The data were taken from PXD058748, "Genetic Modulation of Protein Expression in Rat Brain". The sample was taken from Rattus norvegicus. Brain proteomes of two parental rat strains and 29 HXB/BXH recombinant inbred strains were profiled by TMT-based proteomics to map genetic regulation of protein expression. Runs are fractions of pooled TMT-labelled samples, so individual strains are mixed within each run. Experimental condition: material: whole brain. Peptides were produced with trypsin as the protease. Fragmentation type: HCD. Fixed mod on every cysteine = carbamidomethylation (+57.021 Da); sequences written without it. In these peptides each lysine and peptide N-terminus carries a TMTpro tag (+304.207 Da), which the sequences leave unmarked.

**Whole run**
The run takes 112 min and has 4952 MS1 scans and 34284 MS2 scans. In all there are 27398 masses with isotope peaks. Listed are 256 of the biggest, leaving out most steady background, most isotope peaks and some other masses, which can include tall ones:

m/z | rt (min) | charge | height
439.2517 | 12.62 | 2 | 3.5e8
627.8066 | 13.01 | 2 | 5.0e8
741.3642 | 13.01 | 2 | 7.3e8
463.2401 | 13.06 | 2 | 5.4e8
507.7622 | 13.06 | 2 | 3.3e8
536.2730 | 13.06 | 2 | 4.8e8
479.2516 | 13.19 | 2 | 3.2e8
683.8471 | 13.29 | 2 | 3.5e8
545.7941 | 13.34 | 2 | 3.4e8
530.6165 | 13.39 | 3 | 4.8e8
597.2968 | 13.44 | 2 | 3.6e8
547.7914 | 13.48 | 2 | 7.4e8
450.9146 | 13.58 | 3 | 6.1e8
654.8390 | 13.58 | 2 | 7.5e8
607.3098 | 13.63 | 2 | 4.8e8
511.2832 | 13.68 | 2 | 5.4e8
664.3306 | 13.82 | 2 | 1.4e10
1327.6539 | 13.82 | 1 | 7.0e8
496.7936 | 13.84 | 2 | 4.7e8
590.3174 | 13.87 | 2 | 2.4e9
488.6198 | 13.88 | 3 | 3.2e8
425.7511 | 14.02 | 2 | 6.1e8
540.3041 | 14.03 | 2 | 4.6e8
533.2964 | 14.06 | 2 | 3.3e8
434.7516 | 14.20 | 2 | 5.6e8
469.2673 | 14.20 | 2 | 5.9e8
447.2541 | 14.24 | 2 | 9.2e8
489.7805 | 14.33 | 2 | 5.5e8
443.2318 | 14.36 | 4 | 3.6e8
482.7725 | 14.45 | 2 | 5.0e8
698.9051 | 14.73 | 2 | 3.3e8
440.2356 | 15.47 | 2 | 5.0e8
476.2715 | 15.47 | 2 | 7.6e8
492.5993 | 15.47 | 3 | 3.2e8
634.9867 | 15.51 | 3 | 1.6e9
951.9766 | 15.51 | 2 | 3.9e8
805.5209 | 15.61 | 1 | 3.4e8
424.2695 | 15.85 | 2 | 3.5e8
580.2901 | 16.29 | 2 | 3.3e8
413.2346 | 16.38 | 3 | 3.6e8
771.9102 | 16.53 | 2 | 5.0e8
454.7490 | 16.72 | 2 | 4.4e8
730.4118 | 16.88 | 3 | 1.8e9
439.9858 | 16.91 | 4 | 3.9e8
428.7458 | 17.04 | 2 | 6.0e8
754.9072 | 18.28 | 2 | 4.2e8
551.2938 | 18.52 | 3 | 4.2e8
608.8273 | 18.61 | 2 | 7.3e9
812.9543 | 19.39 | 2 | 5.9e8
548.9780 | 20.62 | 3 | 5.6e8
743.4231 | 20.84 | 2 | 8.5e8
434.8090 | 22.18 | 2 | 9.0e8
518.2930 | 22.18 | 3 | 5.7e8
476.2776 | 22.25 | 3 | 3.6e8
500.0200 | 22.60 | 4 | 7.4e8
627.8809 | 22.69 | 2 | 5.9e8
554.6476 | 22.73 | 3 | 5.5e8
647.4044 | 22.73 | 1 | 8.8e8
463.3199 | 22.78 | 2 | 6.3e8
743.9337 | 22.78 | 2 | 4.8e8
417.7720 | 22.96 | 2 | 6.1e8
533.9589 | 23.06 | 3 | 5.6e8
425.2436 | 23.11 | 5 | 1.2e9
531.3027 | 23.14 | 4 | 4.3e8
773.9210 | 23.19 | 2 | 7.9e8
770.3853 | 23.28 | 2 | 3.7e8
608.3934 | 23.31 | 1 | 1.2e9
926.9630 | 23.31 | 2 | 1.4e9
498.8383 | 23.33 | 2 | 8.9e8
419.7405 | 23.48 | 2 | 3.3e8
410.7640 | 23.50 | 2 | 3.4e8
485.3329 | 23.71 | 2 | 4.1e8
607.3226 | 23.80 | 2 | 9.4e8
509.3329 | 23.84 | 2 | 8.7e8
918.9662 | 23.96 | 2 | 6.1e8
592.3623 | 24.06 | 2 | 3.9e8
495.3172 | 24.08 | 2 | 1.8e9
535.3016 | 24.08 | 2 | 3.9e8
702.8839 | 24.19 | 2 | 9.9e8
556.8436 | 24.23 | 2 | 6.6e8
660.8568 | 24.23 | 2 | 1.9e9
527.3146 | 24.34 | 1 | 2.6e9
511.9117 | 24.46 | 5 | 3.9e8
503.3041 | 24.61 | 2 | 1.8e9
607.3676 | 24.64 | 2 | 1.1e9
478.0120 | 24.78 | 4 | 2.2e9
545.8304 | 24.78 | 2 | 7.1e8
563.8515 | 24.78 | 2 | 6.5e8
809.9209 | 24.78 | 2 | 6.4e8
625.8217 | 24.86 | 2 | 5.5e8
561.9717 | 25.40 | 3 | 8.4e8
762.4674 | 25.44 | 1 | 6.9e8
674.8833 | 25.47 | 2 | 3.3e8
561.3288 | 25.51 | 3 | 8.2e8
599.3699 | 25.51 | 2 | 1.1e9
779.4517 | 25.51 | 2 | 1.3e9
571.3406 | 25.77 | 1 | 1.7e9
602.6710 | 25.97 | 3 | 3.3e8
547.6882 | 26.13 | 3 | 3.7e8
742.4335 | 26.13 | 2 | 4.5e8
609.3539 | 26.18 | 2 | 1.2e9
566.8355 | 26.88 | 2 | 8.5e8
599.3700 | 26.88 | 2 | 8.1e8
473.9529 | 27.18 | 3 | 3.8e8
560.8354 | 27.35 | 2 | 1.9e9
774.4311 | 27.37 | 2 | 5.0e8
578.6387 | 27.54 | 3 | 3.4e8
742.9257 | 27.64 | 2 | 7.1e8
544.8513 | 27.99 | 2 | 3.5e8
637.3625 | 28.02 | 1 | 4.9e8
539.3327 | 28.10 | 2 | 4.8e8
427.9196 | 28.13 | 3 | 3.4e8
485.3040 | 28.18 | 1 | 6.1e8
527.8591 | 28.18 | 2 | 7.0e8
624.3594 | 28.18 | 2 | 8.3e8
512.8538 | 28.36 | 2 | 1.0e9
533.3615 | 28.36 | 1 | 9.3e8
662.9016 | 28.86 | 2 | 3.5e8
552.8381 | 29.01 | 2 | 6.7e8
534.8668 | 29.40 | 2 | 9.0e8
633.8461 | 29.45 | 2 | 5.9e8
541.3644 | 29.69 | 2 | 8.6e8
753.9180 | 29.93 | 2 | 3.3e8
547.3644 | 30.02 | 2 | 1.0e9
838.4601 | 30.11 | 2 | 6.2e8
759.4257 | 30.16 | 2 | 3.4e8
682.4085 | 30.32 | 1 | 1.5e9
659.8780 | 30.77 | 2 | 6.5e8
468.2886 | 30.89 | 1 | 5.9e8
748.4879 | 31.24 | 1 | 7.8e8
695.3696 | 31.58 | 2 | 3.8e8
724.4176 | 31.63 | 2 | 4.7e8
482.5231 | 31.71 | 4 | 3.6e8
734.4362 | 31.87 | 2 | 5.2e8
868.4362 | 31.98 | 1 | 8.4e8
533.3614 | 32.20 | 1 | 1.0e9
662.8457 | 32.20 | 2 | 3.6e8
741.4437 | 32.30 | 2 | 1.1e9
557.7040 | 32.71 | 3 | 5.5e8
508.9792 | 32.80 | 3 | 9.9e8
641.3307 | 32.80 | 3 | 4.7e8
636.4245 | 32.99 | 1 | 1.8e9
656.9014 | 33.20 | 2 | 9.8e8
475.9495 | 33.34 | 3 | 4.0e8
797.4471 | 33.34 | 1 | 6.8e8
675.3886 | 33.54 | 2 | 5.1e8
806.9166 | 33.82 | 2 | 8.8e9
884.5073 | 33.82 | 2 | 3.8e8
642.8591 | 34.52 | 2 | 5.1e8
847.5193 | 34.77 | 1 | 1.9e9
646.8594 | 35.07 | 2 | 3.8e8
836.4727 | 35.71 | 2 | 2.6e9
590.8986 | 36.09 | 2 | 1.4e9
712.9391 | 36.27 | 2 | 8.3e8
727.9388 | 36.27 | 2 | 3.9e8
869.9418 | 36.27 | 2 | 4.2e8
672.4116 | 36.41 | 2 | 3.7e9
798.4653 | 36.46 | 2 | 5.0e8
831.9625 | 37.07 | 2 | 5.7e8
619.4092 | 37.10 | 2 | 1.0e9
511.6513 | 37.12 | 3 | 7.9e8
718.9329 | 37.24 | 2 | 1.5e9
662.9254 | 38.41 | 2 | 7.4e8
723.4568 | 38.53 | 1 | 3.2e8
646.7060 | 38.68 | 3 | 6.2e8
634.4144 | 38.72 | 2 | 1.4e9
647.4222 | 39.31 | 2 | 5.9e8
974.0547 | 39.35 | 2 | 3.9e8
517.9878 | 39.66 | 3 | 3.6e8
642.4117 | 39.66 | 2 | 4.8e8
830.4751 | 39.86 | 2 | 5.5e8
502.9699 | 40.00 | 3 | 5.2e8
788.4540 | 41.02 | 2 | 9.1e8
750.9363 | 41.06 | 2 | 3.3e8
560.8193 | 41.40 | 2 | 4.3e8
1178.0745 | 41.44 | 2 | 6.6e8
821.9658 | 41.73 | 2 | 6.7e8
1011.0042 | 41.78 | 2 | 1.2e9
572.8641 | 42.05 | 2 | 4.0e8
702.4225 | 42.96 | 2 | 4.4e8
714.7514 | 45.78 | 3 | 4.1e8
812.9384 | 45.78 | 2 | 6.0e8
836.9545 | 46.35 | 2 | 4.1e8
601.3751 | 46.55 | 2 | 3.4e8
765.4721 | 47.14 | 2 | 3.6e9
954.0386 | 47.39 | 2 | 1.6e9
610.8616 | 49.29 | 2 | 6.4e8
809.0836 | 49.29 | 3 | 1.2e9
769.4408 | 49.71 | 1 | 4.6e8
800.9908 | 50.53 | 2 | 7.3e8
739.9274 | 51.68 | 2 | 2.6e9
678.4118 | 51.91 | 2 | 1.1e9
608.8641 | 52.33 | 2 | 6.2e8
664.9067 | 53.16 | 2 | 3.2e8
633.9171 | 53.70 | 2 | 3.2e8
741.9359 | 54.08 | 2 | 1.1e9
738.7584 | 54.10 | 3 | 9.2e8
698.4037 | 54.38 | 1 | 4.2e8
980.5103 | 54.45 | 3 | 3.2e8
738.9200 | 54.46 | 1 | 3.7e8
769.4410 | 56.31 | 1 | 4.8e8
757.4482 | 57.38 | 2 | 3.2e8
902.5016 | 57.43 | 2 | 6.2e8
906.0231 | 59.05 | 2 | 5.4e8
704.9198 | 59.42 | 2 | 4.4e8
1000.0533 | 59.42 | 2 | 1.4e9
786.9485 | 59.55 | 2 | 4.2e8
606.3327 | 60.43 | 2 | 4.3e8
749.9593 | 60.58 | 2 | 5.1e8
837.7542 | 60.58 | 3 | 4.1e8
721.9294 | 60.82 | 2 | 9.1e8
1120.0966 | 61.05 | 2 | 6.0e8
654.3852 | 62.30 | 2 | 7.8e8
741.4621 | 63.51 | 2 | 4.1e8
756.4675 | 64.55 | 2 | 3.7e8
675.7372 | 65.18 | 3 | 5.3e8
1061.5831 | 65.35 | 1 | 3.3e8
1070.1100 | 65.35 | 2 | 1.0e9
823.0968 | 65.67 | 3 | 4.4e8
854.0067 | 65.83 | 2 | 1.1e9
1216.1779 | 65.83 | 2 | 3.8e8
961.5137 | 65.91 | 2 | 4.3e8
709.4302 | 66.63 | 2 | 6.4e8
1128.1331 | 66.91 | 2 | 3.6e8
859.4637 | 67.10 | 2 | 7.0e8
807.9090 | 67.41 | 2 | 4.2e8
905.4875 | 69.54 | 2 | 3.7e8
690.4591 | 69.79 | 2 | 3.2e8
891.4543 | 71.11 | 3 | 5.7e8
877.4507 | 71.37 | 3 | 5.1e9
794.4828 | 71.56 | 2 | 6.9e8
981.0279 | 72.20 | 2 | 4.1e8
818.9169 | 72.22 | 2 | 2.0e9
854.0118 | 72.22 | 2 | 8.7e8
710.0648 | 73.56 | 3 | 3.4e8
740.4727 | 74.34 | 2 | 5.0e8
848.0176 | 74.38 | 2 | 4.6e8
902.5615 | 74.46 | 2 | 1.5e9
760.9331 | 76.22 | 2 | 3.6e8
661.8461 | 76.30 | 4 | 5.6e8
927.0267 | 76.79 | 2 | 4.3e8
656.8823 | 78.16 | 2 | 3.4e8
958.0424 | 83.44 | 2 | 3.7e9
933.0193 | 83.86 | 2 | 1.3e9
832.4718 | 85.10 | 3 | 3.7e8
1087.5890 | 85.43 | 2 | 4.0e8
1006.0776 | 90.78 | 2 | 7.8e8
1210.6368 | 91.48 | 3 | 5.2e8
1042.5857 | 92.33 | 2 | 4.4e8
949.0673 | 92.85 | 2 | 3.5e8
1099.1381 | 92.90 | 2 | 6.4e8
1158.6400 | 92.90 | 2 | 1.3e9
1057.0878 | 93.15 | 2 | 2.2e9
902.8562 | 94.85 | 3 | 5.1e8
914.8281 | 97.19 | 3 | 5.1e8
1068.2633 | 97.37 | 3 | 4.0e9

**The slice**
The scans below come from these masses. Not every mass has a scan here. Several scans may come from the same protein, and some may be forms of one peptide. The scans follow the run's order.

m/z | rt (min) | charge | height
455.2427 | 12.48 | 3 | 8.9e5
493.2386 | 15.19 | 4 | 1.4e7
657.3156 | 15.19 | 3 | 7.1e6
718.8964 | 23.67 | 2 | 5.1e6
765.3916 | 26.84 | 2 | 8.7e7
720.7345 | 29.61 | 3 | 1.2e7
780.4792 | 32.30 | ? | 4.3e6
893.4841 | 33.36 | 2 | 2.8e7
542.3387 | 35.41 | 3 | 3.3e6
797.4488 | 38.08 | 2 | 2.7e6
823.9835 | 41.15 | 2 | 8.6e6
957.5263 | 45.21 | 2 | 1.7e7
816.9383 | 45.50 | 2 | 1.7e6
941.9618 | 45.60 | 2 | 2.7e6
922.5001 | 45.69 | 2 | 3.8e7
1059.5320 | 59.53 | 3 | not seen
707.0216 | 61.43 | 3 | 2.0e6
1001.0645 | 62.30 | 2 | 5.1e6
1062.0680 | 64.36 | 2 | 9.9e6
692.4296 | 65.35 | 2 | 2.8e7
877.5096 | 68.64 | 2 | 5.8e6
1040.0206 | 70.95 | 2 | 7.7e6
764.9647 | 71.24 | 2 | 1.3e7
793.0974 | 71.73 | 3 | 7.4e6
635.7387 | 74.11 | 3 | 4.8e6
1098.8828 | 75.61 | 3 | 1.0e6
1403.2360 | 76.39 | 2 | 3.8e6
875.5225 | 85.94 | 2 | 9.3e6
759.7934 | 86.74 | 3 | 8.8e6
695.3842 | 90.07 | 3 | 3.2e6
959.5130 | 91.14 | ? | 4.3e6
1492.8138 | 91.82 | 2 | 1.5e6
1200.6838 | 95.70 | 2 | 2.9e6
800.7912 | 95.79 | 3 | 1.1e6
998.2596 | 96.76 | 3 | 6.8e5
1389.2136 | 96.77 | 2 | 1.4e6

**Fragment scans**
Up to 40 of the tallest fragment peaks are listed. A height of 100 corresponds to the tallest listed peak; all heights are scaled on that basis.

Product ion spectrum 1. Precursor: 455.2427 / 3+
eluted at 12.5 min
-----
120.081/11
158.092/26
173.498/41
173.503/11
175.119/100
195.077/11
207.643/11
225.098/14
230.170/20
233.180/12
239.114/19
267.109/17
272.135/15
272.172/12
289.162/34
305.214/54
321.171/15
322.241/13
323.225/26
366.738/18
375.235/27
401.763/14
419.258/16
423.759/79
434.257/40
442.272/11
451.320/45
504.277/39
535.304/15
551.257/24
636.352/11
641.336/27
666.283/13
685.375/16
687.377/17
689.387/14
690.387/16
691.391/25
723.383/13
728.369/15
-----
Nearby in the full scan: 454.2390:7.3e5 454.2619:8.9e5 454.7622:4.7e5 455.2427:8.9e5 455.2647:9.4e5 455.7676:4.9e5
Annotation: y1 (175.119), y3 (375.235), y4 (504.277), y5 (641.336), y5++ (321.171), y6 (728.369), b1 (434.257), b2 (535.304), b3 (636.352), b4 (723.383), y1-NH3 (158.092), tag ion (305.214)
First choice: ETTSHETVR
Match probability: 99%
From: Reticulon-3 (Rtn3, Q6RJR6)

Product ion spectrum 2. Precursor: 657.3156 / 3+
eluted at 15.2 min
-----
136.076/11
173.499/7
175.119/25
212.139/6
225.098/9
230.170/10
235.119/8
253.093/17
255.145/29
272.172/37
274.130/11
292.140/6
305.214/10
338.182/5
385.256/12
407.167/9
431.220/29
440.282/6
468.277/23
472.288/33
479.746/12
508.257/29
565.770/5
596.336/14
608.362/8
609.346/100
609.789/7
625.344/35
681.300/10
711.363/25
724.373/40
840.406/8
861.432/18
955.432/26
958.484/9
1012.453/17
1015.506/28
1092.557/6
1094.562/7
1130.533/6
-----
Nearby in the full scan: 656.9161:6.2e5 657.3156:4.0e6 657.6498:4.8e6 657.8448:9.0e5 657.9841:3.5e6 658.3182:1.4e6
Annotation: y1 (175.119), y2 (272.172), y3 (385.256), y4 (472.288), y5 (609.346), y6 (724.373), y7 (861.432), y7++ (431.220), y8 (958.484), y8++ (479.746), y9 (1015.506), y9++ (508.257), y10 (1130.533), y10++ (565.770), b1 (468.277), b2 (596.336), b3 (711.363), b4 (840.406), b5 (955.432), b6 (1012.453), b9++ (681.300), y2-NH3 (255.145), a1 (440.282), int. HS (225.098), int. PH (235.119), int. HD (253.093), int. GPH (292.140), int. HSL (338.182), int. DGPH (407.167), imm. Y (136.076), tag ion (305.214)
First choice: YQDEDGPHDHSLPR
Match probability: 99%
From: Disks large homolog 2 (Dlg2, Q63622)

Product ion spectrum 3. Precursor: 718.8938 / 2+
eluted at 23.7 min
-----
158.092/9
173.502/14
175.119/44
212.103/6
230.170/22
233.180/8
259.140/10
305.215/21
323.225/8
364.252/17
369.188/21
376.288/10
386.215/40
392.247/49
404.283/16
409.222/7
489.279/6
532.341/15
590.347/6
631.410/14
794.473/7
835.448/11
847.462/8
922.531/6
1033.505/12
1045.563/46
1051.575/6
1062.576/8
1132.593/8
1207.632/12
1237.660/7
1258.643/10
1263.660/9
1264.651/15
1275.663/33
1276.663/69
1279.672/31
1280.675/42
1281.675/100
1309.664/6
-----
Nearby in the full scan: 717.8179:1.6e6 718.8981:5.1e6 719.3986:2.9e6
Annotation: y1 (175.119), y3 (386.215), y8 (1033.505), b1 (404.283), b2 (532.341), b3 (631.410), b4 (794.473), b5 (922.531), b6 (1051.575), y1-NH3 (158.092), y3-NH3 (369.188), a1 (376.288), tag ion (305.215)
First choice: VQVYQEPNR
Match probability: 99%
From: Phosphoribosyl pyrophosphate synthase-associated protein 2 (Prpsap2, O08618)

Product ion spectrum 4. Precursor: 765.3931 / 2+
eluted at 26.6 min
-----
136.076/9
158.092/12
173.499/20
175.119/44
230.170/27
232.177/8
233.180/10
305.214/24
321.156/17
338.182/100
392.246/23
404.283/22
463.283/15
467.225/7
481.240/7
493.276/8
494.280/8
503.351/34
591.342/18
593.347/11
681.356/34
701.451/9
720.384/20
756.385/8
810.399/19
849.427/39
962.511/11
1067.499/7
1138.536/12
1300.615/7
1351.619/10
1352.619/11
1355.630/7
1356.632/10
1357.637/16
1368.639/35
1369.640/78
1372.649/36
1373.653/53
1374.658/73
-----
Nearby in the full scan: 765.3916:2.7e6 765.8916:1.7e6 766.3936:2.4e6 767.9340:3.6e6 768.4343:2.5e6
Annotation: y1 (175.119), y2 (338.182), y3 (467.225), y5 (681.356), y6 (810.399), y8 (1067.499), y9 (1138.536), b1 (392.246), b2 (463.283), b3 (591.342), b4 (720.384), b5 (849.427), b6 (962.511), y1-NH3 (158.092), y2-NH3 (321.156), prec-H2O++ (756.385), imm. Y (136.076), tag ion (305.214)
First choice: SAQEEITEYR
Match probability: 99%
From: Neurofilament heavy polypeptide (Nefh, P16884)

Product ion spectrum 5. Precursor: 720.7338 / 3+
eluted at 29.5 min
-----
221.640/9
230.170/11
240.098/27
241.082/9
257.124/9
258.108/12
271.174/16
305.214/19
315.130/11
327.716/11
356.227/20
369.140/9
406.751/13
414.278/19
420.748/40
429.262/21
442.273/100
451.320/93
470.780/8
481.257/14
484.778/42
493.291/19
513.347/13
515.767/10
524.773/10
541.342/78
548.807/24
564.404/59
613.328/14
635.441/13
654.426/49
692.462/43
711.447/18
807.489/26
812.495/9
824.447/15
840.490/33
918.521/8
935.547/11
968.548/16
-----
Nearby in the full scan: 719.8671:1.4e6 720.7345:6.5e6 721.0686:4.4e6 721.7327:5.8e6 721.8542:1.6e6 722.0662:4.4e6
Annotation: y1 (451.320), y2 (564.404), y3 (635.441), y4 (692.462), y5 (807.489), y6 (935.547), b1 (442.273), b1++ (221.640), b2 (541.342), b2++ (271.174), b3 (654.426), b3++ (327.716), b4 (711.447), b4++ (356.227), b5 (840.490), b5++ (420.748), b6 (968.548), b6++ (484.778), b7++ (548.807), b8++ (613.328), y6-NH3 (918.521), a1 (414.278), a2 (513.347), a5 (812.495), int. EQ-H2O (240.098), int. QQ (257.124), int. EQ (258.108), int. GEQ (315.130), tag ion (305.214)
First choice: HVLGEQQEQDGALK
Match probability: 99%
From: Alpha hemoglobin stabilizing protein (Ahsp, F7F635)

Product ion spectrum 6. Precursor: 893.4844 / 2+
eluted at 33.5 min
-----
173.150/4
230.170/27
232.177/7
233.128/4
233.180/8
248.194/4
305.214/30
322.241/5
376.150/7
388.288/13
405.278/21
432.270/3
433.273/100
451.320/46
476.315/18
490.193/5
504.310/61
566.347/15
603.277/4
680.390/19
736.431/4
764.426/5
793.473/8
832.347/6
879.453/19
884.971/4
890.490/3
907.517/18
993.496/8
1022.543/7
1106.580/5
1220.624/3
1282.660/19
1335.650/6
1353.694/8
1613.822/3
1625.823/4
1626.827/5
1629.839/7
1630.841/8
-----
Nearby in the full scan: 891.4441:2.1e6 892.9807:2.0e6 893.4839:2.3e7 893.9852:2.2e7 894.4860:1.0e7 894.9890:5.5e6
Annotation: y1 (451.320), y2 (566.347), y3 (680.390), y4 (793.473), y5 (907.517), y6 (1022.543), y8 (1282.660), y9 (1353.694), b1 (433.273), b2 (504.310), b4 (764.426), b5 (879.453), b6 (993.496), b7 (1106.580), b8 (1220.624), b9 (1335.650), y5-NH3 (890.490), a1 (405.278), a2 (476.315), a4 (736.431), prec-NH3++ (884.971), int. PYD (376.150), int. PYDN (490.193), int. PYDNL (603.277), tag ion (305.214)
First choice: QAPYDNLNDK
Match probability: 99%
From: Secretogranin-2 (Scg2, P10362)

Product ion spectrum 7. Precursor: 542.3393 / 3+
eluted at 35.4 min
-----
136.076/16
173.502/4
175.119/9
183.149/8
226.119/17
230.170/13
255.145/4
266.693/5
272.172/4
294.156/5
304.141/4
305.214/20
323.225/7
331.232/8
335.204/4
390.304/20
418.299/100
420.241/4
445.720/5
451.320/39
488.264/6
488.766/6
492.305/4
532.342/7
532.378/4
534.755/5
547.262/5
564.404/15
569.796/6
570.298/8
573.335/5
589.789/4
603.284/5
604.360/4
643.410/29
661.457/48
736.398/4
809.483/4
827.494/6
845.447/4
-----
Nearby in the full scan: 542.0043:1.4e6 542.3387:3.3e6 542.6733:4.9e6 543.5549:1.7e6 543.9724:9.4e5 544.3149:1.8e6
Annotation: y1 (451.320), y2 (564.404), y3 (661.457), y3++ (331.232), y8++ (604.360), b1 (418.299), b3 (643.410), b5 (827.494), b5-H2O (809.483), a1 (390.304), int. PQ (226.119), int. PQPSH (547.262), tag ion (305.214)
First choice: IPQPSHPLK
Match probability: 99%
From: Dishevelled associated activator of morphogenesis 2 (Daam2, A0A0G2K988)

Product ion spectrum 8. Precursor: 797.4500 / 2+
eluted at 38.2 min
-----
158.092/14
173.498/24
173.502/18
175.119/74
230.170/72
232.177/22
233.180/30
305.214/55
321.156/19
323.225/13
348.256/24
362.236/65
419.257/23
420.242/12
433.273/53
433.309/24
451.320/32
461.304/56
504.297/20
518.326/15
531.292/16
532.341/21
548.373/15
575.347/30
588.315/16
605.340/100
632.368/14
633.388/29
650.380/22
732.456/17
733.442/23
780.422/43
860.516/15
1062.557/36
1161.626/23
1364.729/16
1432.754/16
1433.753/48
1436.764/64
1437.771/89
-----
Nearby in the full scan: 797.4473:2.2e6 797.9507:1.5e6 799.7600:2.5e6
Annotation: y1 (175.119), y5 (605.340), y9 (1062.557), y10 (1161.626), b1 (433.273), b2 (532.341), b3 (633.388), b4 (732.456), b5 (860.516), y1-NH3 (158.092), y2-NH3 (321.156), y4-NH3 (531.292), y5-NH3 (588.315), tag ion (305.214)
First choice: QVTVQEGPLYR
Match probability: 99%
From: Immunoglobulin superfamily member 3 (Igsf3, A0A8I6AJX2)

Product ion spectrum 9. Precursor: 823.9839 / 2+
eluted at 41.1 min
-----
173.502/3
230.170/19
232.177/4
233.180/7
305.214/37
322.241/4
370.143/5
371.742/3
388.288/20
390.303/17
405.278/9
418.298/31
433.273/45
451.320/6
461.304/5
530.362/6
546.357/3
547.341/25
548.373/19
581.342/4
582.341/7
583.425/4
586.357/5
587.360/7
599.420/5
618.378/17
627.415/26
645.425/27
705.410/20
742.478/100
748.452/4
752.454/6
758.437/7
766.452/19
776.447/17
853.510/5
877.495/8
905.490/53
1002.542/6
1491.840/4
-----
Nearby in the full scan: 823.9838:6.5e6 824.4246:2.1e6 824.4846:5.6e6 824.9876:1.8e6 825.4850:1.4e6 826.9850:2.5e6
Annotation: y2 (548.373), y3 (645.425), y4 (742.478), b1 (418.298), b2 (547.341), b3 (618.378), b4 (705.410), b5 (776.447), b6 (905.490), b7 (1002.542), b9++ (766.452), y2-H2O (530.362), y3-H2O (627.415), y5-H2O (853.510), b5-H2O (758.437), a1 (390.303), a5 (748.452), a6 (877.495), tag ion (305.214)
First choice: IEASAEPPKP
Match probability: 99%
From: Opioid growth factor receptor (Ogfr, Q9QXY4)

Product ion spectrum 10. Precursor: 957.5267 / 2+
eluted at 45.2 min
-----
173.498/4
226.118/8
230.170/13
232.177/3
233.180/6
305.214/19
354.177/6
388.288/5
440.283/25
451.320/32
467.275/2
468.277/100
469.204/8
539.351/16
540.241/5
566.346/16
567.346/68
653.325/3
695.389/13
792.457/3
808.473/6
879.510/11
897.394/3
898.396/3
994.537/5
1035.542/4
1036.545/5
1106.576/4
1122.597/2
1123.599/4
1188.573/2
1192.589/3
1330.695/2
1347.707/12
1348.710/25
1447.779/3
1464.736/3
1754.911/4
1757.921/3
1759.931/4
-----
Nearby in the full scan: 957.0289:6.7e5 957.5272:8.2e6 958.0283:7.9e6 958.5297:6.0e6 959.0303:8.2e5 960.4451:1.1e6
Annotation: y1 (451.320), y2 (566.346), y3 (695.389), y4 (808.473), y5 (879.510), y6 (994.537), y7 (1122.597), y9 (1347.707), b1 (468.277), b2 (567.346), b4 (792.457), b6 (1035.542), b7 (1106.576), b9 (1348.710), b9-H2O (1330.695), a1 (440.283), a2 (539.351), int. PQ (226.118), int. PQQ (354.177), int. PQQD (469.204), int. PQQDA (540.241), int. PQQDAL (653.325), tag ion (305.214), b6 iso1 (1036.545)
First choice: YVPQQDALEDK
Match probability: 99%
From: FERM, ARHGEF and pleckstrin domain-containing protein 1 (Farp1, F1LYQ8)

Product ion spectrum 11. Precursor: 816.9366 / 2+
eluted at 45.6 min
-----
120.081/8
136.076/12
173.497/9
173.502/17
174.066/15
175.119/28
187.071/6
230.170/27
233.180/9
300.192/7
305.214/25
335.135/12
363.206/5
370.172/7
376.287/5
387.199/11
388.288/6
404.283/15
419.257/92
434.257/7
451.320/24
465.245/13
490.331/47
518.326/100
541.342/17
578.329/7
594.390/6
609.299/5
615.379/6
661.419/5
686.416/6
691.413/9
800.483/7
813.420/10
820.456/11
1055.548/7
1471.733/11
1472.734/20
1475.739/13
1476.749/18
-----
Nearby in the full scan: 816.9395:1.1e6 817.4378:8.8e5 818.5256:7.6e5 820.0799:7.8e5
Annotation: y1 (175.119), y3 (387.199), y7 (813.420), y9 (1055.548), b1 (465.245), b2 (578.329), b3 (691.413), b4 (820.456), y3-NH3 (370.172), tag ion (305.214)
First choice: CILEAQNIPDR
Match probability: 99%
From: Immunoglobulin superfamily member 3 (Igsf3, A0A8I6AJX2)

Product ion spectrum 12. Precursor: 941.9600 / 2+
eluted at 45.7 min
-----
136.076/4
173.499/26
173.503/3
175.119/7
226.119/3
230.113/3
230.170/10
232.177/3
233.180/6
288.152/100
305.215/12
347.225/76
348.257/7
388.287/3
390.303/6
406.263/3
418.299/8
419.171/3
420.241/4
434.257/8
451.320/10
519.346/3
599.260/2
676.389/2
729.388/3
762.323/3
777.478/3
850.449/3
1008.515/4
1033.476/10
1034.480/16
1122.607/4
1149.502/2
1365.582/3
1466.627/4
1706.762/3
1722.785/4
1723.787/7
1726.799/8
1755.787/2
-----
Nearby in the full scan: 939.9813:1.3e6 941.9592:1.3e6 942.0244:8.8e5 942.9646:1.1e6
Annotation: y1 (175.119), y4 (599.260), y5 (762.323), y8 (1033.476), b1 (418.299), b2 (519.346), b5 (850.449), b7 (1008.515), y3-NH3 (419.171), a1 (390.303), imm. Y (136.076), tag ion (305.215)
First choice: LTSEDSAIYYCTR
Match probability: 90%
From: Ig-like domain-containing protein (A0ABK0L975)

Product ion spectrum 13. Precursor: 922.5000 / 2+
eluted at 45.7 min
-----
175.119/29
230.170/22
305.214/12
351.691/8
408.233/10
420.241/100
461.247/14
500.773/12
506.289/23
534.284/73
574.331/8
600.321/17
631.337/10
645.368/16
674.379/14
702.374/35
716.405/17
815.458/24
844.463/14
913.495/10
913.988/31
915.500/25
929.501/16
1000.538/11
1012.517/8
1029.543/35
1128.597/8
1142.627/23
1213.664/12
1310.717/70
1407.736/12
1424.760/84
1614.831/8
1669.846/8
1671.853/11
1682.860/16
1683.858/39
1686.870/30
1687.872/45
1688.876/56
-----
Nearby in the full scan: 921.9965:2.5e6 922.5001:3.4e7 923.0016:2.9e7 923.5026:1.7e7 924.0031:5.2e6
Annotation: y1 (175.119), y4 (461.247), y5 (574.331), y6 (645.368), y7 (716.405), y8 (844.463), y9 (915.500), y10 (1029.543), y11 (1142.627), y12 (1213.664), y13 (1310.717), y14 (1424.760), b1 (420.241), b2 (534.284), b3 (631.337), b4 (702.374), b5 (815.458), b6 (929.501), b7 (1000.538), b8 (1128.597), y10-NH3 (1012.517), y14-NH3 (1407.736), a2 (506.289), a4 (674.379), prec-H2O++ (913.495), prec-NH3++ (913.988), tag ion (305.214)
First choice: DNPALNAQAALSQAR
Match probability: 99%
From: Mammary tumor virus receptor 2, isoform CRA_a (Znrd2, A6HZ96)

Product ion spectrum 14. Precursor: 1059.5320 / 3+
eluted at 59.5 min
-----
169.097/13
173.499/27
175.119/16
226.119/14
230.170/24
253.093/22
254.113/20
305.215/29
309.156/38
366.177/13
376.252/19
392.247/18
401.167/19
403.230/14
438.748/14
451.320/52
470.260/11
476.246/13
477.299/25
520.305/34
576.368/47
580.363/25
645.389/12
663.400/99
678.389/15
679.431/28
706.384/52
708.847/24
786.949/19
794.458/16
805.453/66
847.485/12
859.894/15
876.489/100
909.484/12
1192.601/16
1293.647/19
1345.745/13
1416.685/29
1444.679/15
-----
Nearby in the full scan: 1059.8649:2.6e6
Annotation: y1 (451.320), y2 (580.363), y3 (679.431), y4 (794.458), y5 (909.484), y12++ (859.894), b1 (392.247), b2 (520.305), b3 (706.384), b4 (805.453), b5 (876.489), b10 (1345.745), a3 (678.389), int. AP (169.097), int. HD (253.093), int. LHD (366.177), int. PSSVV (470.260), tag ion (305.215)
First choice: SQWVAPSSVVLHDEGQNEDDVEK
Match probability: 99%
From: DIS3 homolog, exosome endoribonuclease and 3'-5' exoribonuclease (Dis3, F7EPZ4)

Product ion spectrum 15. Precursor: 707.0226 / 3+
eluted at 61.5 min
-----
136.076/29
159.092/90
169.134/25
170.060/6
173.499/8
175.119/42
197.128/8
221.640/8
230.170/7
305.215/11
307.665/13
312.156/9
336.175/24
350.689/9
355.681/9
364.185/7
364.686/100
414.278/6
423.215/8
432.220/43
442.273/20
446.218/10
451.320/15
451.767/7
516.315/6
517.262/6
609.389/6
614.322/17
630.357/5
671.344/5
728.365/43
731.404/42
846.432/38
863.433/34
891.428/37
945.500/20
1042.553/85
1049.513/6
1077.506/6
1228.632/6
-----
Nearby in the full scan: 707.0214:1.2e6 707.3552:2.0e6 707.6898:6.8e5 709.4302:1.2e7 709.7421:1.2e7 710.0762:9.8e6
Annotation: y1 (175.119), y4 (516.315), y5 (630.357), y6 (731.404), y7 (846.432), y8 (945.500), y9 (1042.553), y10 (1228.632), b1 (442.273), b1++ (221.640), b3 (614.322), b3++ (307.665), b4 (671.344), b4++ (336.175), b5 (728.365), b5++ (364.686), b6 (891.428), b6++ (446.218), b7 (1077.506), b5-H2O++ (355.681), a1 (414.278), a6 (863.433), a7 (1049.513), int. PV-CO (169.134), int. PV (197.128), int. PVD (312.156), imm. Y (136.076), imm. W (159.092), tag ion (305.215)
First choice: HGDGGYWPVDTNLIDR
Match probability: 99%
From: Netrin receptor DCC (Dcc, Q63155)

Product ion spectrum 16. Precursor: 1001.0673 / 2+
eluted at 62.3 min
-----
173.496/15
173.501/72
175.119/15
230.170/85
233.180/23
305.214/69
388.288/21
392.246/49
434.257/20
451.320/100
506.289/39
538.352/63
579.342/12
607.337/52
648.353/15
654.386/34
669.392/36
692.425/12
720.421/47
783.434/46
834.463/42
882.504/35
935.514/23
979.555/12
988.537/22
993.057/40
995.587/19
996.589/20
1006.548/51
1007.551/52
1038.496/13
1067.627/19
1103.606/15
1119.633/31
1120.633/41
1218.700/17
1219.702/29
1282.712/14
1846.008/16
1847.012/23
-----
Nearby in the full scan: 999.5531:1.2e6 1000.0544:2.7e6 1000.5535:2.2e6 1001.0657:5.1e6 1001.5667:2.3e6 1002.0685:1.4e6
Annotation: y1 (451.320), y2 (538.352), y3 (669.392), y4 (783.434), y5 (882.504), y6 (995.587), b1 (392.246), b2 (506.289), b3 (607.337), b4 (720.421), b5 (834.463), b6 (935.514), b7 (1006.548), b8 (1119.633), b9 (1218.700), b7-H2O (988.537), a3 (579.342), a4 (692.425), tag ion (305.214), y6 iso1 (996.589), b7 iso1 (1007.551), b8 iso1 (1120.633)
First choice: SNTLNTAIVNMSK
Match probability: 99%
From: Catenin alpha 3 (Ctnna3, A0A0G2JX81)

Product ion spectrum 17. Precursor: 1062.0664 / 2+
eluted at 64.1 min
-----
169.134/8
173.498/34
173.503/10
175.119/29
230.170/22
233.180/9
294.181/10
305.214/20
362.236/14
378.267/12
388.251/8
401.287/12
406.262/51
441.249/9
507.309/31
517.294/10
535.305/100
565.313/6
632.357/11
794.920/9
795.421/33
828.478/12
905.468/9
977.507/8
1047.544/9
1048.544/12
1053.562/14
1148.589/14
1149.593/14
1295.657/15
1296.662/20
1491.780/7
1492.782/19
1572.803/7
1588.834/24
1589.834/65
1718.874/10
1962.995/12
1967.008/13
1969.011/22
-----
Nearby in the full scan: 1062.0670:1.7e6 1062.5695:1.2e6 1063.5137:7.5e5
Annotation: y1 (175.119), y3 (401.287), y8 (905.468), y10 (1047.544), y11 (1148.589), y12 (1295.657), y14 (1491.780), y15 (1588.834), y15++ (794.920), b1 (406.262), b2 (535.305), b3 (632.357), b5 (828.478), b2-H2O (517.294), a1 (378.267), a2 (507.309), prec-NH3++ (1053.562), int. PPV (294.181), int. PPVF (441.249), tag ion (305.214), y11 iso1 (1149.593), y12 iso1 (1296.662)
First choice: TEPPVFTAASSNSELIR
Match probability: 99%
From: Deubiquitinating protein VCPIP1 (Vcpip1, Q8CF97)

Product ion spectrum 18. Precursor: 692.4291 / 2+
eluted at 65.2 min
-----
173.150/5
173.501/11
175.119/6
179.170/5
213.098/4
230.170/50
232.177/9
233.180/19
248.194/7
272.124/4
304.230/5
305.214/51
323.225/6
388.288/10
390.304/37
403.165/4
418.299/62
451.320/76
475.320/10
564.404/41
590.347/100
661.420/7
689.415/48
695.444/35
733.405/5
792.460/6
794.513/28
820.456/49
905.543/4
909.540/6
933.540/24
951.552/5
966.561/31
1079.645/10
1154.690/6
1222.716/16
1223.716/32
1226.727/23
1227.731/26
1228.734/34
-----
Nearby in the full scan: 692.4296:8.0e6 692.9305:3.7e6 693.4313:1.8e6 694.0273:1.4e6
Annotation: y1 (451.320), y2 (564.404), y3 (695.444), y4 (794.513), y5 (909.540), y6 (966.561), b1 (418.299), b2 (475.320), b3 (590.347), b4 (689.415), b5 (820.456), b6 (933.540), a1 (390.304), a4 (661.420), a5 (792.460), a6 (905.543), int. GDV (272.124), int. GDVM (403.165), tag ion (305.214)
First choice: IGDVMLK
Match probability: 99%
From: FERM, ARHGEF and pleckstrin domain-containing protein 1 (Farp1, F1LYQ8)

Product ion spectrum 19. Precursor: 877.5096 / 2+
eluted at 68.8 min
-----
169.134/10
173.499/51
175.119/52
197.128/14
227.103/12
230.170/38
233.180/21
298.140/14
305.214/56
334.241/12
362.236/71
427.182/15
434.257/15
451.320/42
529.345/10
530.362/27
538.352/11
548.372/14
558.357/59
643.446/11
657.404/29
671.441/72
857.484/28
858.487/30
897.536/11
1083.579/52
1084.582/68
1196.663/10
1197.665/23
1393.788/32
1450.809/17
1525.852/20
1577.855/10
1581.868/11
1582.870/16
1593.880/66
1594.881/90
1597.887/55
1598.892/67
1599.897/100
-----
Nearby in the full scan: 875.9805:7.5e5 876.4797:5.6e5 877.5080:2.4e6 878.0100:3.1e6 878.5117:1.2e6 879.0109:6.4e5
Annotation: y1 (175.119), y4 (529.345), y5 (657.404), y7 (857.484), y9 (1083.579), y10 (1196.663), b1 (362.236), b3 (558.357), b4 (671.441), b6 (897.536), a1 (334.241), a3 (530.362), a4 (643.446), int. PEA (298.140), int. PEAE (427.182), tag ion (305.214), y7 iso1 (858.487), y9 iso1 (1084.582)
First choice: GPVLPEAEQQLLR
Match probability: 99%
From: Autophagy related 2B (Atg2b, F1MAF8)

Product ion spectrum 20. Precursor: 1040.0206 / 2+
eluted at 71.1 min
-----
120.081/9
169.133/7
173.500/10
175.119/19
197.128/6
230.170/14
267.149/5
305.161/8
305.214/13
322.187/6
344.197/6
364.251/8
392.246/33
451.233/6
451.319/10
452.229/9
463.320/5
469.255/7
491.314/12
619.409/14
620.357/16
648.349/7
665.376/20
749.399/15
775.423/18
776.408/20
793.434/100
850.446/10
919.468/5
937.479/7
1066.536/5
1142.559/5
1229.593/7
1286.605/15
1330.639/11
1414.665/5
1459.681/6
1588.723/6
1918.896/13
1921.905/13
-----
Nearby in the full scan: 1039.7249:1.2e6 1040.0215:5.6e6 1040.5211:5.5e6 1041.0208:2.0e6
Annotation: y1 (175.119), y2 (322.187), y3 (469.255), y5 (665.376), y6 (793.434), y9 (1142.559), y10 (1229.593), y11 (1330.639), y12 (1459.681), y13 (1588.723), b1 (392.246), b2 (491.314), b3 (620.357), b4 (749.399), b5 (850.446), b6 (937.479), b9 (1286.605), b10 (1414.665), y2-NH3 (305.161), y3-NH3 (452.229), y5-NH3 (648.349), y6-NH3 (776.408), b6-H2O (919.468), b7-H2O (1066.536), a1 (364.251), a2 (463.320), int. PV-CO (169.133), int. PV (197.128), int. PVF (344.197), imm. F (120.081), tag ion (305.214)
First choice: SVEETSFSDQPVFFR
Match probability: 99%
From: Autophagy related 2B (Atg2b, F1MAF8)

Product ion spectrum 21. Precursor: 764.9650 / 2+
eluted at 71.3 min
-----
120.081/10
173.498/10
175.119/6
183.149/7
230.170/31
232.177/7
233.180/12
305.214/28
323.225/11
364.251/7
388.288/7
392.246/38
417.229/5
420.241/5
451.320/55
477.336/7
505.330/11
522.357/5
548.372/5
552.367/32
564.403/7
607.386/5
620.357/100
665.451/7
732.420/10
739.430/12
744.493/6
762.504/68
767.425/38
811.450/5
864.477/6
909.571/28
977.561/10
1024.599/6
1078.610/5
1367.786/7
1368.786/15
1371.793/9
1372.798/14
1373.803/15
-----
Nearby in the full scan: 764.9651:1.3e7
Annotation: y1 (451.320), y2 (552.367), y3 (665.451), y4 (762.504), y5 (909.571), y6 (1024.599), b1 (392.246), b2 (505.330), b3 (620.357), b4 (767.425), b5 (864.477), b6 (977.561), b7 (1078.610), y4-H2O (744.493), a1 (364.251), a2 (477.336), a4 (739.430), imm. F (120.081), tag ion (305.214)
First choice: SIDFPLTK
Match probability: 99%
From: CAAX prenyl protease (Zmpste24, A6IS04)

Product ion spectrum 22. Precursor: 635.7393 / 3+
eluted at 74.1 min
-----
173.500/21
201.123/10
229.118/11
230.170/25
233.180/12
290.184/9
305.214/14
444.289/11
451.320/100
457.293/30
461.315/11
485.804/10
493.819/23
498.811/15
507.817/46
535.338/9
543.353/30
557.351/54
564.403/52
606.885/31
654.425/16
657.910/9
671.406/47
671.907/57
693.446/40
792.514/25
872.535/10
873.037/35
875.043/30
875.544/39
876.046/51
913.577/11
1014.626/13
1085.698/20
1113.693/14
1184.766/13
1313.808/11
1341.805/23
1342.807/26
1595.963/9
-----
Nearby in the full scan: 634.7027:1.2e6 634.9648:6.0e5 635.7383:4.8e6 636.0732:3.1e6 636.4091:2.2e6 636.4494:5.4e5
Annotation: y1 (451.320), y2 (564.403), y3 (693.446), y4 (792.514), b1 (461.315), b5 (913.577), b5++ (457.293), b6 (1014.626), b6++ (507.817), b7 (1113.693), b7++ (557.351), b8++ (606.885), b9 (1341.805), b9++ (671.406), b3-NH3 (654.425), b6-H2O++ (498.811), a7 (1085.698), a9 (1313.808), int. TV (201.123), int. VE (229.118), tag ion (305.214), b9++ iso1 (671.907), b9 iso1 (1342.807)
First choice: RPILETVVEIK
Match probability: 99%
From: Disks large homolog 2 (Dlg2, Q63622)

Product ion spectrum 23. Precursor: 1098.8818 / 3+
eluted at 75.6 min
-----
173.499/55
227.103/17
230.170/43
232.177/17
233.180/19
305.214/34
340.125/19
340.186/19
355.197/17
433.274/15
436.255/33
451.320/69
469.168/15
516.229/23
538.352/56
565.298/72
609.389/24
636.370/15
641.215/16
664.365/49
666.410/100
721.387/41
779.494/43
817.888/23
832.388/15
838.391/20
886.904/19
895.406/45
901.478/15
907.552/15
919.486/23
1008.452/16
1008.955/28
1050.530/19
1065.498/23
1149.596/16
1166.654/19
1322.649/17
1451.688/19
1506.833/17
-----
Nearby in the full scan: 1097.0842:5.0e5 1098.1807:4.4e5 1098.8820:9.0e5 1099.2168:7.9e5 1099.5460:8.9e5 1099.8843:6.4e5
Annotation: y1 (451.320), y2 (538.352), y3 (609.389), y4 (666.410), y5 (779.494), y6 (907.552), y8 (1166.654), b1 (436.255), b2 (565.298), b3 (664.365), b4 (721.387), b6 (919.486), b7 (1050.530), b8 (1149.596), b14++ (895.406), b16++ (1008.452), b6-H2O (901.478), a3 (636.370), int. PE (227.103), int. HSD (340.125), int. PEL (340.186), int. VGPT (355.197), int. DEHS (469.168), tag ion (305.214), b16++ iso1 (1008.955)
First choice: MEVGPTMVGDEHSDPELMQQLGASK
Match probability: 99%
From: GTP cyclohydrolase 1 feedback regulatory protein (Gchfr, P70552)

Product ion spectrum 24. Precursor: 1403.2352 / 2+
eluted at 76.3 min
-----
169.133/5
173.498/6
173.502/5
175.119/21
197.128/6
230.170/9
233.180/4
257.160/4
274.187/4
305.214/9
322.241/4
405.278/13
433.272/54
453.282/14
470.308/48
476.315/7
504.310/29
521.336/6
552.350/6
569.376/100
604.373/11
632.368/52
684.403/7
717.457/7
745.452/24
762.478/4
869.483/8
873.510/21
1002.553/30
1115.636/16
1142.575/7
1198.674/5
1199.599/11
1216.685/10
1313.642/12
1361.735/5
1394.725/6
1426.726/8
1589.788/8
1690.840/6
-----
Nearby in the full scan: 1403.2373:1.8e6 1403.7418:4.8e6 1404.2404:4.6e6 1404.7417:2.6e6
Annotation: y1 (175.119), y2 (274.187), y4 (470.308), y5 (569.376), y6 (684.403), y8 (869.483), y11 (1142.575), y12 (1199.599), y13 (1313.642), y14 (1426.726), y15 (1589.788), y16 (1690.840), b1 (433.272), b2 (504.310), b3 (632.368), b4 (745.452), b5 (873.510), b6 (1002.553), b7 (1115.636), b8 (1216.685), y2-NH3 (257.160), y4-NH3 (453.282), y5-NH3 (552.350), b8-H2O (1198.674), b9-H2O (1361.735), a1 (405.278), a2 (476.315), a3 (604.373), a4 (717.457), prec-NH3++ (1394.725), int. VP-CO (169.133), int. VP (197.128), tag ion (305.214)
First choice: QAQLQELTYLNGGSENADVPVVR
Match probability: 99%
From: KH domain-containing, RNA-binding, signal transduction-associated protein 3 (Khdrbs3, Q9JLP1)

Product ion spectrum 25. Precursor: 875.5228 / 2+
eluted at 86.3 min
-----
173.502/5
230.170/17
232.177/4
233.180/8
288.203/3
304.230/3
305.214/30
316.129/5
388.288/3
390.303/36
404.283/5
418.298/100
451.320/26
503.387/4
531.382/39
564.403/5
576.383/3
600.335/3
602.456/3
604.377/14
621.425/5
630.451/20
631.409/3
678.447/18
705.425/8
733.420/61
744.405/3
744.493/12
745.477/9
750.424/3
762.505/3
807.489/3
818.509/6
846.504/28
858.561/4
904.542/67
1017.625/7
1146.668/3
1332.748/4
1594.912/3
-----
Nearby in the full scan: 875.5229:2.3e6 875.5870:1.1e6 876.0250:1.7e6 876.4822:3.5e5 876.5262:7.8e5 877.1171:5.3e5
Annotation: y1 (451.320), y2 (564.403), y3 (621.425), y4 (678.447), y5 (807.489), y6 (904.542), y7 (1017.625), y8 (1146.668), y9 (1332.748), b1 (418.298), b2 (604.377), b3 (733.420), b4 (846.504), a1 (390.303), a2 (576.383), a3 (705.425), a4 (818.509), int. WE (316.129), tag ion (305.214)
First choice: IWEIPEGGLK
Match probability: 99%
From: Coronin (Coro2b, F1LMV9)

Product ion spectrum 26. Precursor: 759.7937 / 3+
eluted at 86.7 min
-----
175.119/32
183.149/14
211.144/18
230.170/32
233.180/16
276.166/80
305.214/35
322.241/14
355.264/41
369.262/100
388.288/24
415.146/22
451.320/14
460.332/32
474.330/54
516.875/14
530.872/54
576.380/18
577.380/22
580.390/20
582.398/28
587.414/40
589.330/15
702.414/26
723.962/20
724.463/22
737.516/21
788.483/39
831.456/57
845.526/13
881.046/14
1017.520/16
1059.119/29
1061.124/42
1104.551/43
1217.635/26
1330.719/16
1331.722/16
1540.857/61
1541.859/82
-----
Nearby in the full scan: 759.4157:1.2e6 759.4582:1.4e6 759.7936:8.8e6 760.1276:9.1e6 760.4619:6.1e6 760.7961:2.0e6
Annotation: y1 (175.119), y2 (276.166), y5 (589.330), y6 (702.414), y7 (831.456), y9 (1017.520), y10 (1104.551), y11 (1217.635), y12 (1330.719), y14 (1540.857), b1 (737.516), b1++ (369.262), b3++ (474.330), b4++ (530.872), b5++ (587.414), b8++ (723.962), b9++ (788.483), int. PL-CO (183.149), int. PL (211.144), tag ion (305.214), b8++ iso1 (724.463), y12 iso1 (1331.722), y14 iso1 (1541.859)
First choice: KPLLLSADELALETR
Match probability: 90%

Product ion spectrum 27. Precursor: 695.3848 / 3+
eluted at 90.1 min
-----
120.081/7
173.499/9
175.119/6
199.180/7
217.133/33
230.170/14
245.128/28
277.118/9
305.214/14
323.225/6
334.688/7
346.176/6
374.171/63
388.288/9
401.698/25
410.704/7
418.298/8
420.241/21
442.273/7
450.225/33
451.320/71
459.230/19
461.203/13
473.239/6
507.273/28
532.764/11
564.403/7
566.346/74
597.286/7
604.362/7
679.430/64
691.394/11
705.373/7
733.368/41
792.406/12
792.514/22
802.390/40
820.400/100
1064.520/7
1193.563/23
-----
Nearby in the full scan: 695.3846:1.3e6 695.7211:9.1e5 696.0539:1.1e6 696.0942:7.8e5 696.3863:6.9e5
Annotation: y1 (451.320), y2 (566.346), y3 (679.430), y4 (792.514), b1 (420.241), b2 (507.273), b4 (733.368), b5 (820.400), b7 (1064.520), b8 (1193.563), b5-H2O (802.390), a4 (705.373), a5 (792.406), int. PF-CO (217.133), int. PF (245.128), int. FE (277.118), int. PFE (374.171), int. ESPF (461.203), int. PFEV (473.239), imm. F (120.081), tag ion (305.214)
First choice: DSPESPFEVIIDK
Match probability: 99%
From: Reticulon-3 (Rtn3, Q6RJR6)

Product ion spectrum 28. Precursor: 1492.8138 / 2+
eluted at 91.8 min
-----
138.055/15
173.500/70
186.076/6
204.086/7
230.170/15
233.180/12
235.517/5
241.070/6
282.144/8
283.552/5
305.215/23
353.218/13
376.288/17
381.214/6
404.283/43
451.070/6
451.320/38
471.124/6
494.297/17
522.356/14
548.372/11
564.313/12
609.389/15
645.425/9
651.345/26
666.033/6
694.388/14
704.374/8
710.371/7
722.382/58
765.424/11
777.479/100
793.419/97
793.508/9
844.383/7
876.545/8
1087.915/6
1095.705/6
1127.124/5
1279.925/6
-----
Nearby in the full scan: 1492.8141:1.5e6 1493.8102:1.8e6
Annotation: y1 (451.320), y2 (522.356), y3 (609.389), y5 (777.479), y6 (876.545), b1 (404.283), b2 (564.313), b3 (651.345), b4 (722.382), b5 (793.419), b4-H2O (704.374), a1 (376.288), a4 (694.388), a5 (765.424), int. PPS (282.144), int. PPSV (381.214), int. PPSVL (494.297), tag ion (305.215)
First choice: VCSAAPPSVLSETGFSLTVPASAK
Match probability: 90%
From: Reticulon-3 (Rtn3, Q6RJR6)

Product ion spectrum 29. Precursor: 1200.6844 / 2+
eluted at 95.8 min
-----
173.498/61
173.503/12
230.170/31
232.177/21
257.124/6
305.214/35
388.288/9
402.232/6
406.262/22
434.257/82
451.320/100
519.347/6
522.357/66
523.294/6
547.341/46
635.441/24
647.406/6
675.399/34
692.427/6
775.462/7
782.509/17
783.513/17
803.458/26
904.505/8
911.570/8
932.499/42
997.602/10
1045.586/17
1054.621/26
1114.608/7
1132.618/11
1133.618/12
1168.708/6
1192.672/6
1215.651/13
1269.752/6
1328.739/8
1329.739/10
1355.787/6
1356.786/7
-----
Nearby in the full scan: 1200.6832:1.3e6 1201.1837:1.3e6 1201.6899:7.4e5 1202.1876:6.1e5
Annotation: y1 (451.320), y2 (522.357), y3 (635.441), y4 (782.509), y6 (997.602), y7 (1054.621), y10 (1355.787), b1 (434.257), b2 (547.341), b3 (675.399), b4 (803.458), b5 (932.499), b6 (1045.586), b7 (1132.618), b7-H2O (1114.608), b8-H2O (1215.651), b9-H2O (1328.739), a1 (406.262), a2 (519.347), a3 (647.406), a4 (775.462), a5 (904.505), int. QQ (257.124), tag ion (305.214), b7 iso1 (1133.618), b9-H2O iso1 (1329.739), y10 iso1 (1356.786)
First choice: ELQQELSTLGSQFLAK
Match probability: 99%
From: Alpha hemoglobin stabilizing protein (Ahsp, F7F635)

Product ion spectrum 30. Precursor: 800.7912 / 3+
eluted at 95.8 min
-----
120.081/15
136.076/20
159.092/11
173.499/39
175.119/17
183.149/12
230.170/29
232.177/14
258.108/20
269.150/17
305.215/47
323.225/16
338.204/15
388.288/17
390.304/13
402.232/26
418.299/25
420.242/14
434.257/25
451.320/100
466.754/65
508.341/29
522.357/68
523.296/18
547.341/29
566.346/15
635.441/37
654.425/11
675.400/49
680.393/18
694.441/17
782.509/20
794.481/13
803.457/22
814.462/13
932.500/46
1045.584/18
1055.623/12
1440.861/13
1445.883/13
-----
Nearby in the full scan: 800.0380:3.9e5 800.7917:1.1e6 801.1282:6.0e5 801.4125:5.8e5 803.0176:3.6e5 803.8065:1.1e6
The same neutral mass as scan 29, in a different charge state and at about the same time. Recurring here: that scan's b3, b4, b5, b6, y1, y2, y3 and y4.
Annotation: y1 (451.320), y2 (522.357), y3 (635.441), y4 (782.509), b1 (434.257), b2 (547.341), b3 (675.400), b4 (803.457), b5 (932.500), b6 (1045.584), int. QE (258.108), imm. F (120.081), tag ion (305.215)
First choice: ELQQELSTLGSQFLAK
Match probability: 99%
From: Alpha hemoglobin stabilizing protein (Ahsp, F7F635)

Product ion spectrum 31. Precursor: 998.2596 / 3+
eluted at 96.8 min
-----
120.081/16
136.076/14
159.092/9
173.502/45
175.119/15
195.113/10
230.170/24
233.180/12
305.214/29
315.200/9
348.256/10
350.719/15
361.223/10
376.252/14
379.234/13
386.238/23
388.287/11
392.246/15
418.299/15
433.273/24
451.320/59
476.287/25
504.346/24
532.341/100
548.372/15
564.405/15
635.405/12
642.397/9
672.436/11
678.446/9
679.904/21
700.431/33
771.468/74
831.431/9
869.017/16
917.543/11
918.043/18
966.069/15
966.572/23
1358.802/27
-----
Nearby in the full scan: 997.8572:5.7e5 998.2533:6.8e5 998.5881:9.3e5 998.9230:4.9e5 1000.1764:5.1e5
Annotation: y1 (451.320), y2 (564.405), y3 (678.446), y9 (1358.802), y9++ (679.904), y13++ (869.017), y14++ (917.543), y15++ (966.069), b1 (376.252), b2 (433.273), b3 (532.341), b5 (700.431), b6 (771.468), a1 (348.256), a3 (504.346), a5 (672.436), int. PP (195.113), int. PPLA (379.234), int. PPPLA (476.287), tag ion (305.214), y14++ iso1 (918.043), y15++ iso1 (966.572)
First choice: AGVPAAPPPPPPPLAPPLIMENLK
Match probability: 99%
From: Leiomodin-1 (Lmod1, A0A0G2K0D3)

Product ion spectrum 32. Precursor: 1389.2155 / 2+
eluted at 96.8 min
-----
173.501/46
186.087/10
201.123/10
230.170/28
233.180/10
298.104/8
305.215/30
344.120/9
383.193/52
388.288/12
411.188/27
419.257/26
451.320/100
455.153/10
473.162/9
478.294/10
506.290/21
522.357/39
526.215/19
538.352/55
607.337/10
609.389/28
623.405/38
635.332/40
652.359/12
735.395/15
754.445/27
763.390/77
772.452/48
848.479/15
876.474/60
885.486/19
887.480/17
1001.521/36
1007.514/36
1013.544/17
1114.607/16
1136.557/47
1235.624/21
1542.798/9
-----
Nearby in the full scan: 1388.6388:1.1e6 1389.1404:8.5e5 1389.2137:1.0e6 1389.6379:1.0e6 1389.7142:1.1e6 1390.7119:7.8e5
Annotation: y1 (451.320), y2 (538.352), y3 (609.389), y4 (772.452), y5 (887.480), y6 (1001.521), y7 (1114.607), y11 (1542.798), b1 (419.257), b2 (506.290), b3 (635.332), b4 (763.390), b5 (876.474), b6 (1007.514), b7 (1136.557), b8 (1235.624), y4-H2O (754.445), a2 (478.294), a3 (607.337), a4 (735.395), a5 (848.479), tag ion (305.215)
First choice: NSEQIMEVGEELINDYASK
Match probability: 99%
From: ER membrane protein complex subunit 2 (Emc2, B0BNG0)

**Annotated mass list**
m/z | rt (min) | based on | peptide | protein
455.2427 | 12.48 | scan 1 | ETTSHETVR | Rtn3
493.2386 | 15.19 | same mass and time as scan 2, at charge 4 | YQDEDGPHDHSLPR | Dlg2
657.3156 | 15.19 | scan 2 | YQDEDGPHDHSLPR | Dlg2
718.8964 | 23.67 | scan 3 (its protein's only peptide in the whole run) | VQVYQEPNR | Prpsap2 (rests on one peptide)
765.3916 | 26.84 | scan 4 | SAQEEITEYR | Nefh
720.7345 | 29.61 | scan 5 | HVLGEQQEQDGALK | Ahsp
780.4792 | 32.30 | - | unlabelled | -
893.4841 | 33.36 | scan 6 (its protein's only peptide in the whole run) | QAPYDNLNDK | Scg2 (rests on one peptide)
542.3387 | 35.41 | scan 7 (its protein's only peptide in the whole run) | IPQPSHPLK | Daam2 (rests on one peptide)
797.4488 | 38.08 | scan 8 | QVTVQEGPLYR | Igsf3
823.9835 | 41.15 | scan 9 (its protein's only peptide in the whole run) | IEASAEPPKP | Ogfr (rests on one peptide)
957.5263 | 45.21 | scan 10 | YVPQQDALEDK | Farp1
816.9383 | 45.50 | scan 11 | CILEAQNIPDR | Igsf3
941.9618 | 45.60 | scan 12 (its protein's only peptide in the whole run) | LTSEDSAIYYCTR | Ig-like domain-containing protein (A0ABK0L975) (rests on one peptide)
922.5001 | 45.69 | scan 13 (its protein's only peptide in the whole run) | DNPALNAQAALSQAR | Znrd2 (rests on one peptide)
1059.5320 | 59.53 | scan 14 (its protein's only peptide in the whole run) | SQWVAPSSVVLHDEGQNEDDVEK | Dis3 (rests on one peptide)
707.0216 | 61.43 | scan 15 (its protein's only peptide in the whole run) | HGDGGYWPVDTNLIDR | Dcc (rests on one peptide)
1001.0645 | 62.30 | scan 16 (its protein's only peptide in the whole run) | SNTLNTAIVNMSK | Ctnna3 (rests on one peptide)
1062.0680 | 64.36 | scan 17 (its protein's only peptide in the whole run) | TEPPVFTAASSNSELIR | Vcpip1 (rests on one peptide)
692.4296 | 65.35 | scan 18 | IGDVMLK | Farp1
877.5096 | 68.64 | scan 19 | GPVLPEAEQQLLR | Atg2b
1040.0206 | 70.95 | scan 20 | SVEETSFSDQPVFFR | Atg2b
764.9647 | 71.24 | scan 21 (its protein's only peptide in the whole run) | SIDFPLTK | Zmpste24 (rests on one peptide)
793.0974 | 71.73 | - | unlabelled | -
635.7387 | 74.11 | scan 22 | RPILETVVEIK | Dlg2
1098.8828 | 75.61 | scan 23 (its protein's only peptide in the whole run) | MEVGPTMVGDEHSDPELMQQLGASK | Gchfr (rests on one peptide)
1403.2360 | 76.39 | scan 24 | QAQLQELTYLNGGSENADVPVVR | Khdrbs3
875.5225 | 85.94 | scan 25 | IWEIPEGGLK | Coro2b
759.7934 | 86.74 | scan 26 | KPLLLSADELALETR | -
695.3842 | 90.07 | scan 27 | DSPESPFEVIIDK | Rtn3
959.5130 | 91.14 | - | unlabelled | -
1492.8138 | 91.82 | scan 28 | VCSAAPPSVLSETGFSLTVPASAK | Rtn3
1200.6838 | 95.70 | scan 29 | ELQQELSTLGSQFLAK | Ahsp
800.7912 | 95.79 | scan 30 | ELQQELSTLGSQFLAK | Ahsp
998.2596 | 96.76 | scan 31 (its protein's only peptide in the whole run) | AGVPAAPPPPPPPLAPPLIMENLK | Lmod1 (rests on one peptide)
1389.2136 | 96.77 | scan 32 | NSEQIMEVGEELINDYASK | Emc2

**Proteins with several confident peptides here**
- Scans 1, 27 and 28: 3 peptides of Reticulon-3 (Rtn3, Q6RJR6). These scans cover residues 208-220, 479-487 and 537-560 of its 940 residues.
- Scans 2 and 22: 2 peptides of Disks large homolog 2 (Dlg2, Q63622). These scans cover residues 18-31 and 185-195 of its 852 residues.
- Scans 5, 29 and 30: 2 peptides of Alpha hemoglobin stabilizing protein (Ahsp, F7F635). These scans cover residues 211-240 of its 258 residues.
- Scans 8 and 11: 2 peptides of Immunoglobulin superfamily member 3 (Igsf3, A0A8I6AJX2). These scans cover residues 22-32 and 302-312 of its 1210 residues.
- Scans 10 and 18: 2 peptides of FERM, ARHGEF and pleckstrin domain-containing protein 1 (Farp1, F1LYQ8). These scans cover residues 185-195 and 627-633 of its 1049 residues.
- Scans 19 and 20: 2 peptides of Autophagy related 2B (Atg2b, F1MAF8). These scans cover residues 1397-1409 and 1793-1807 of its 2076 residues.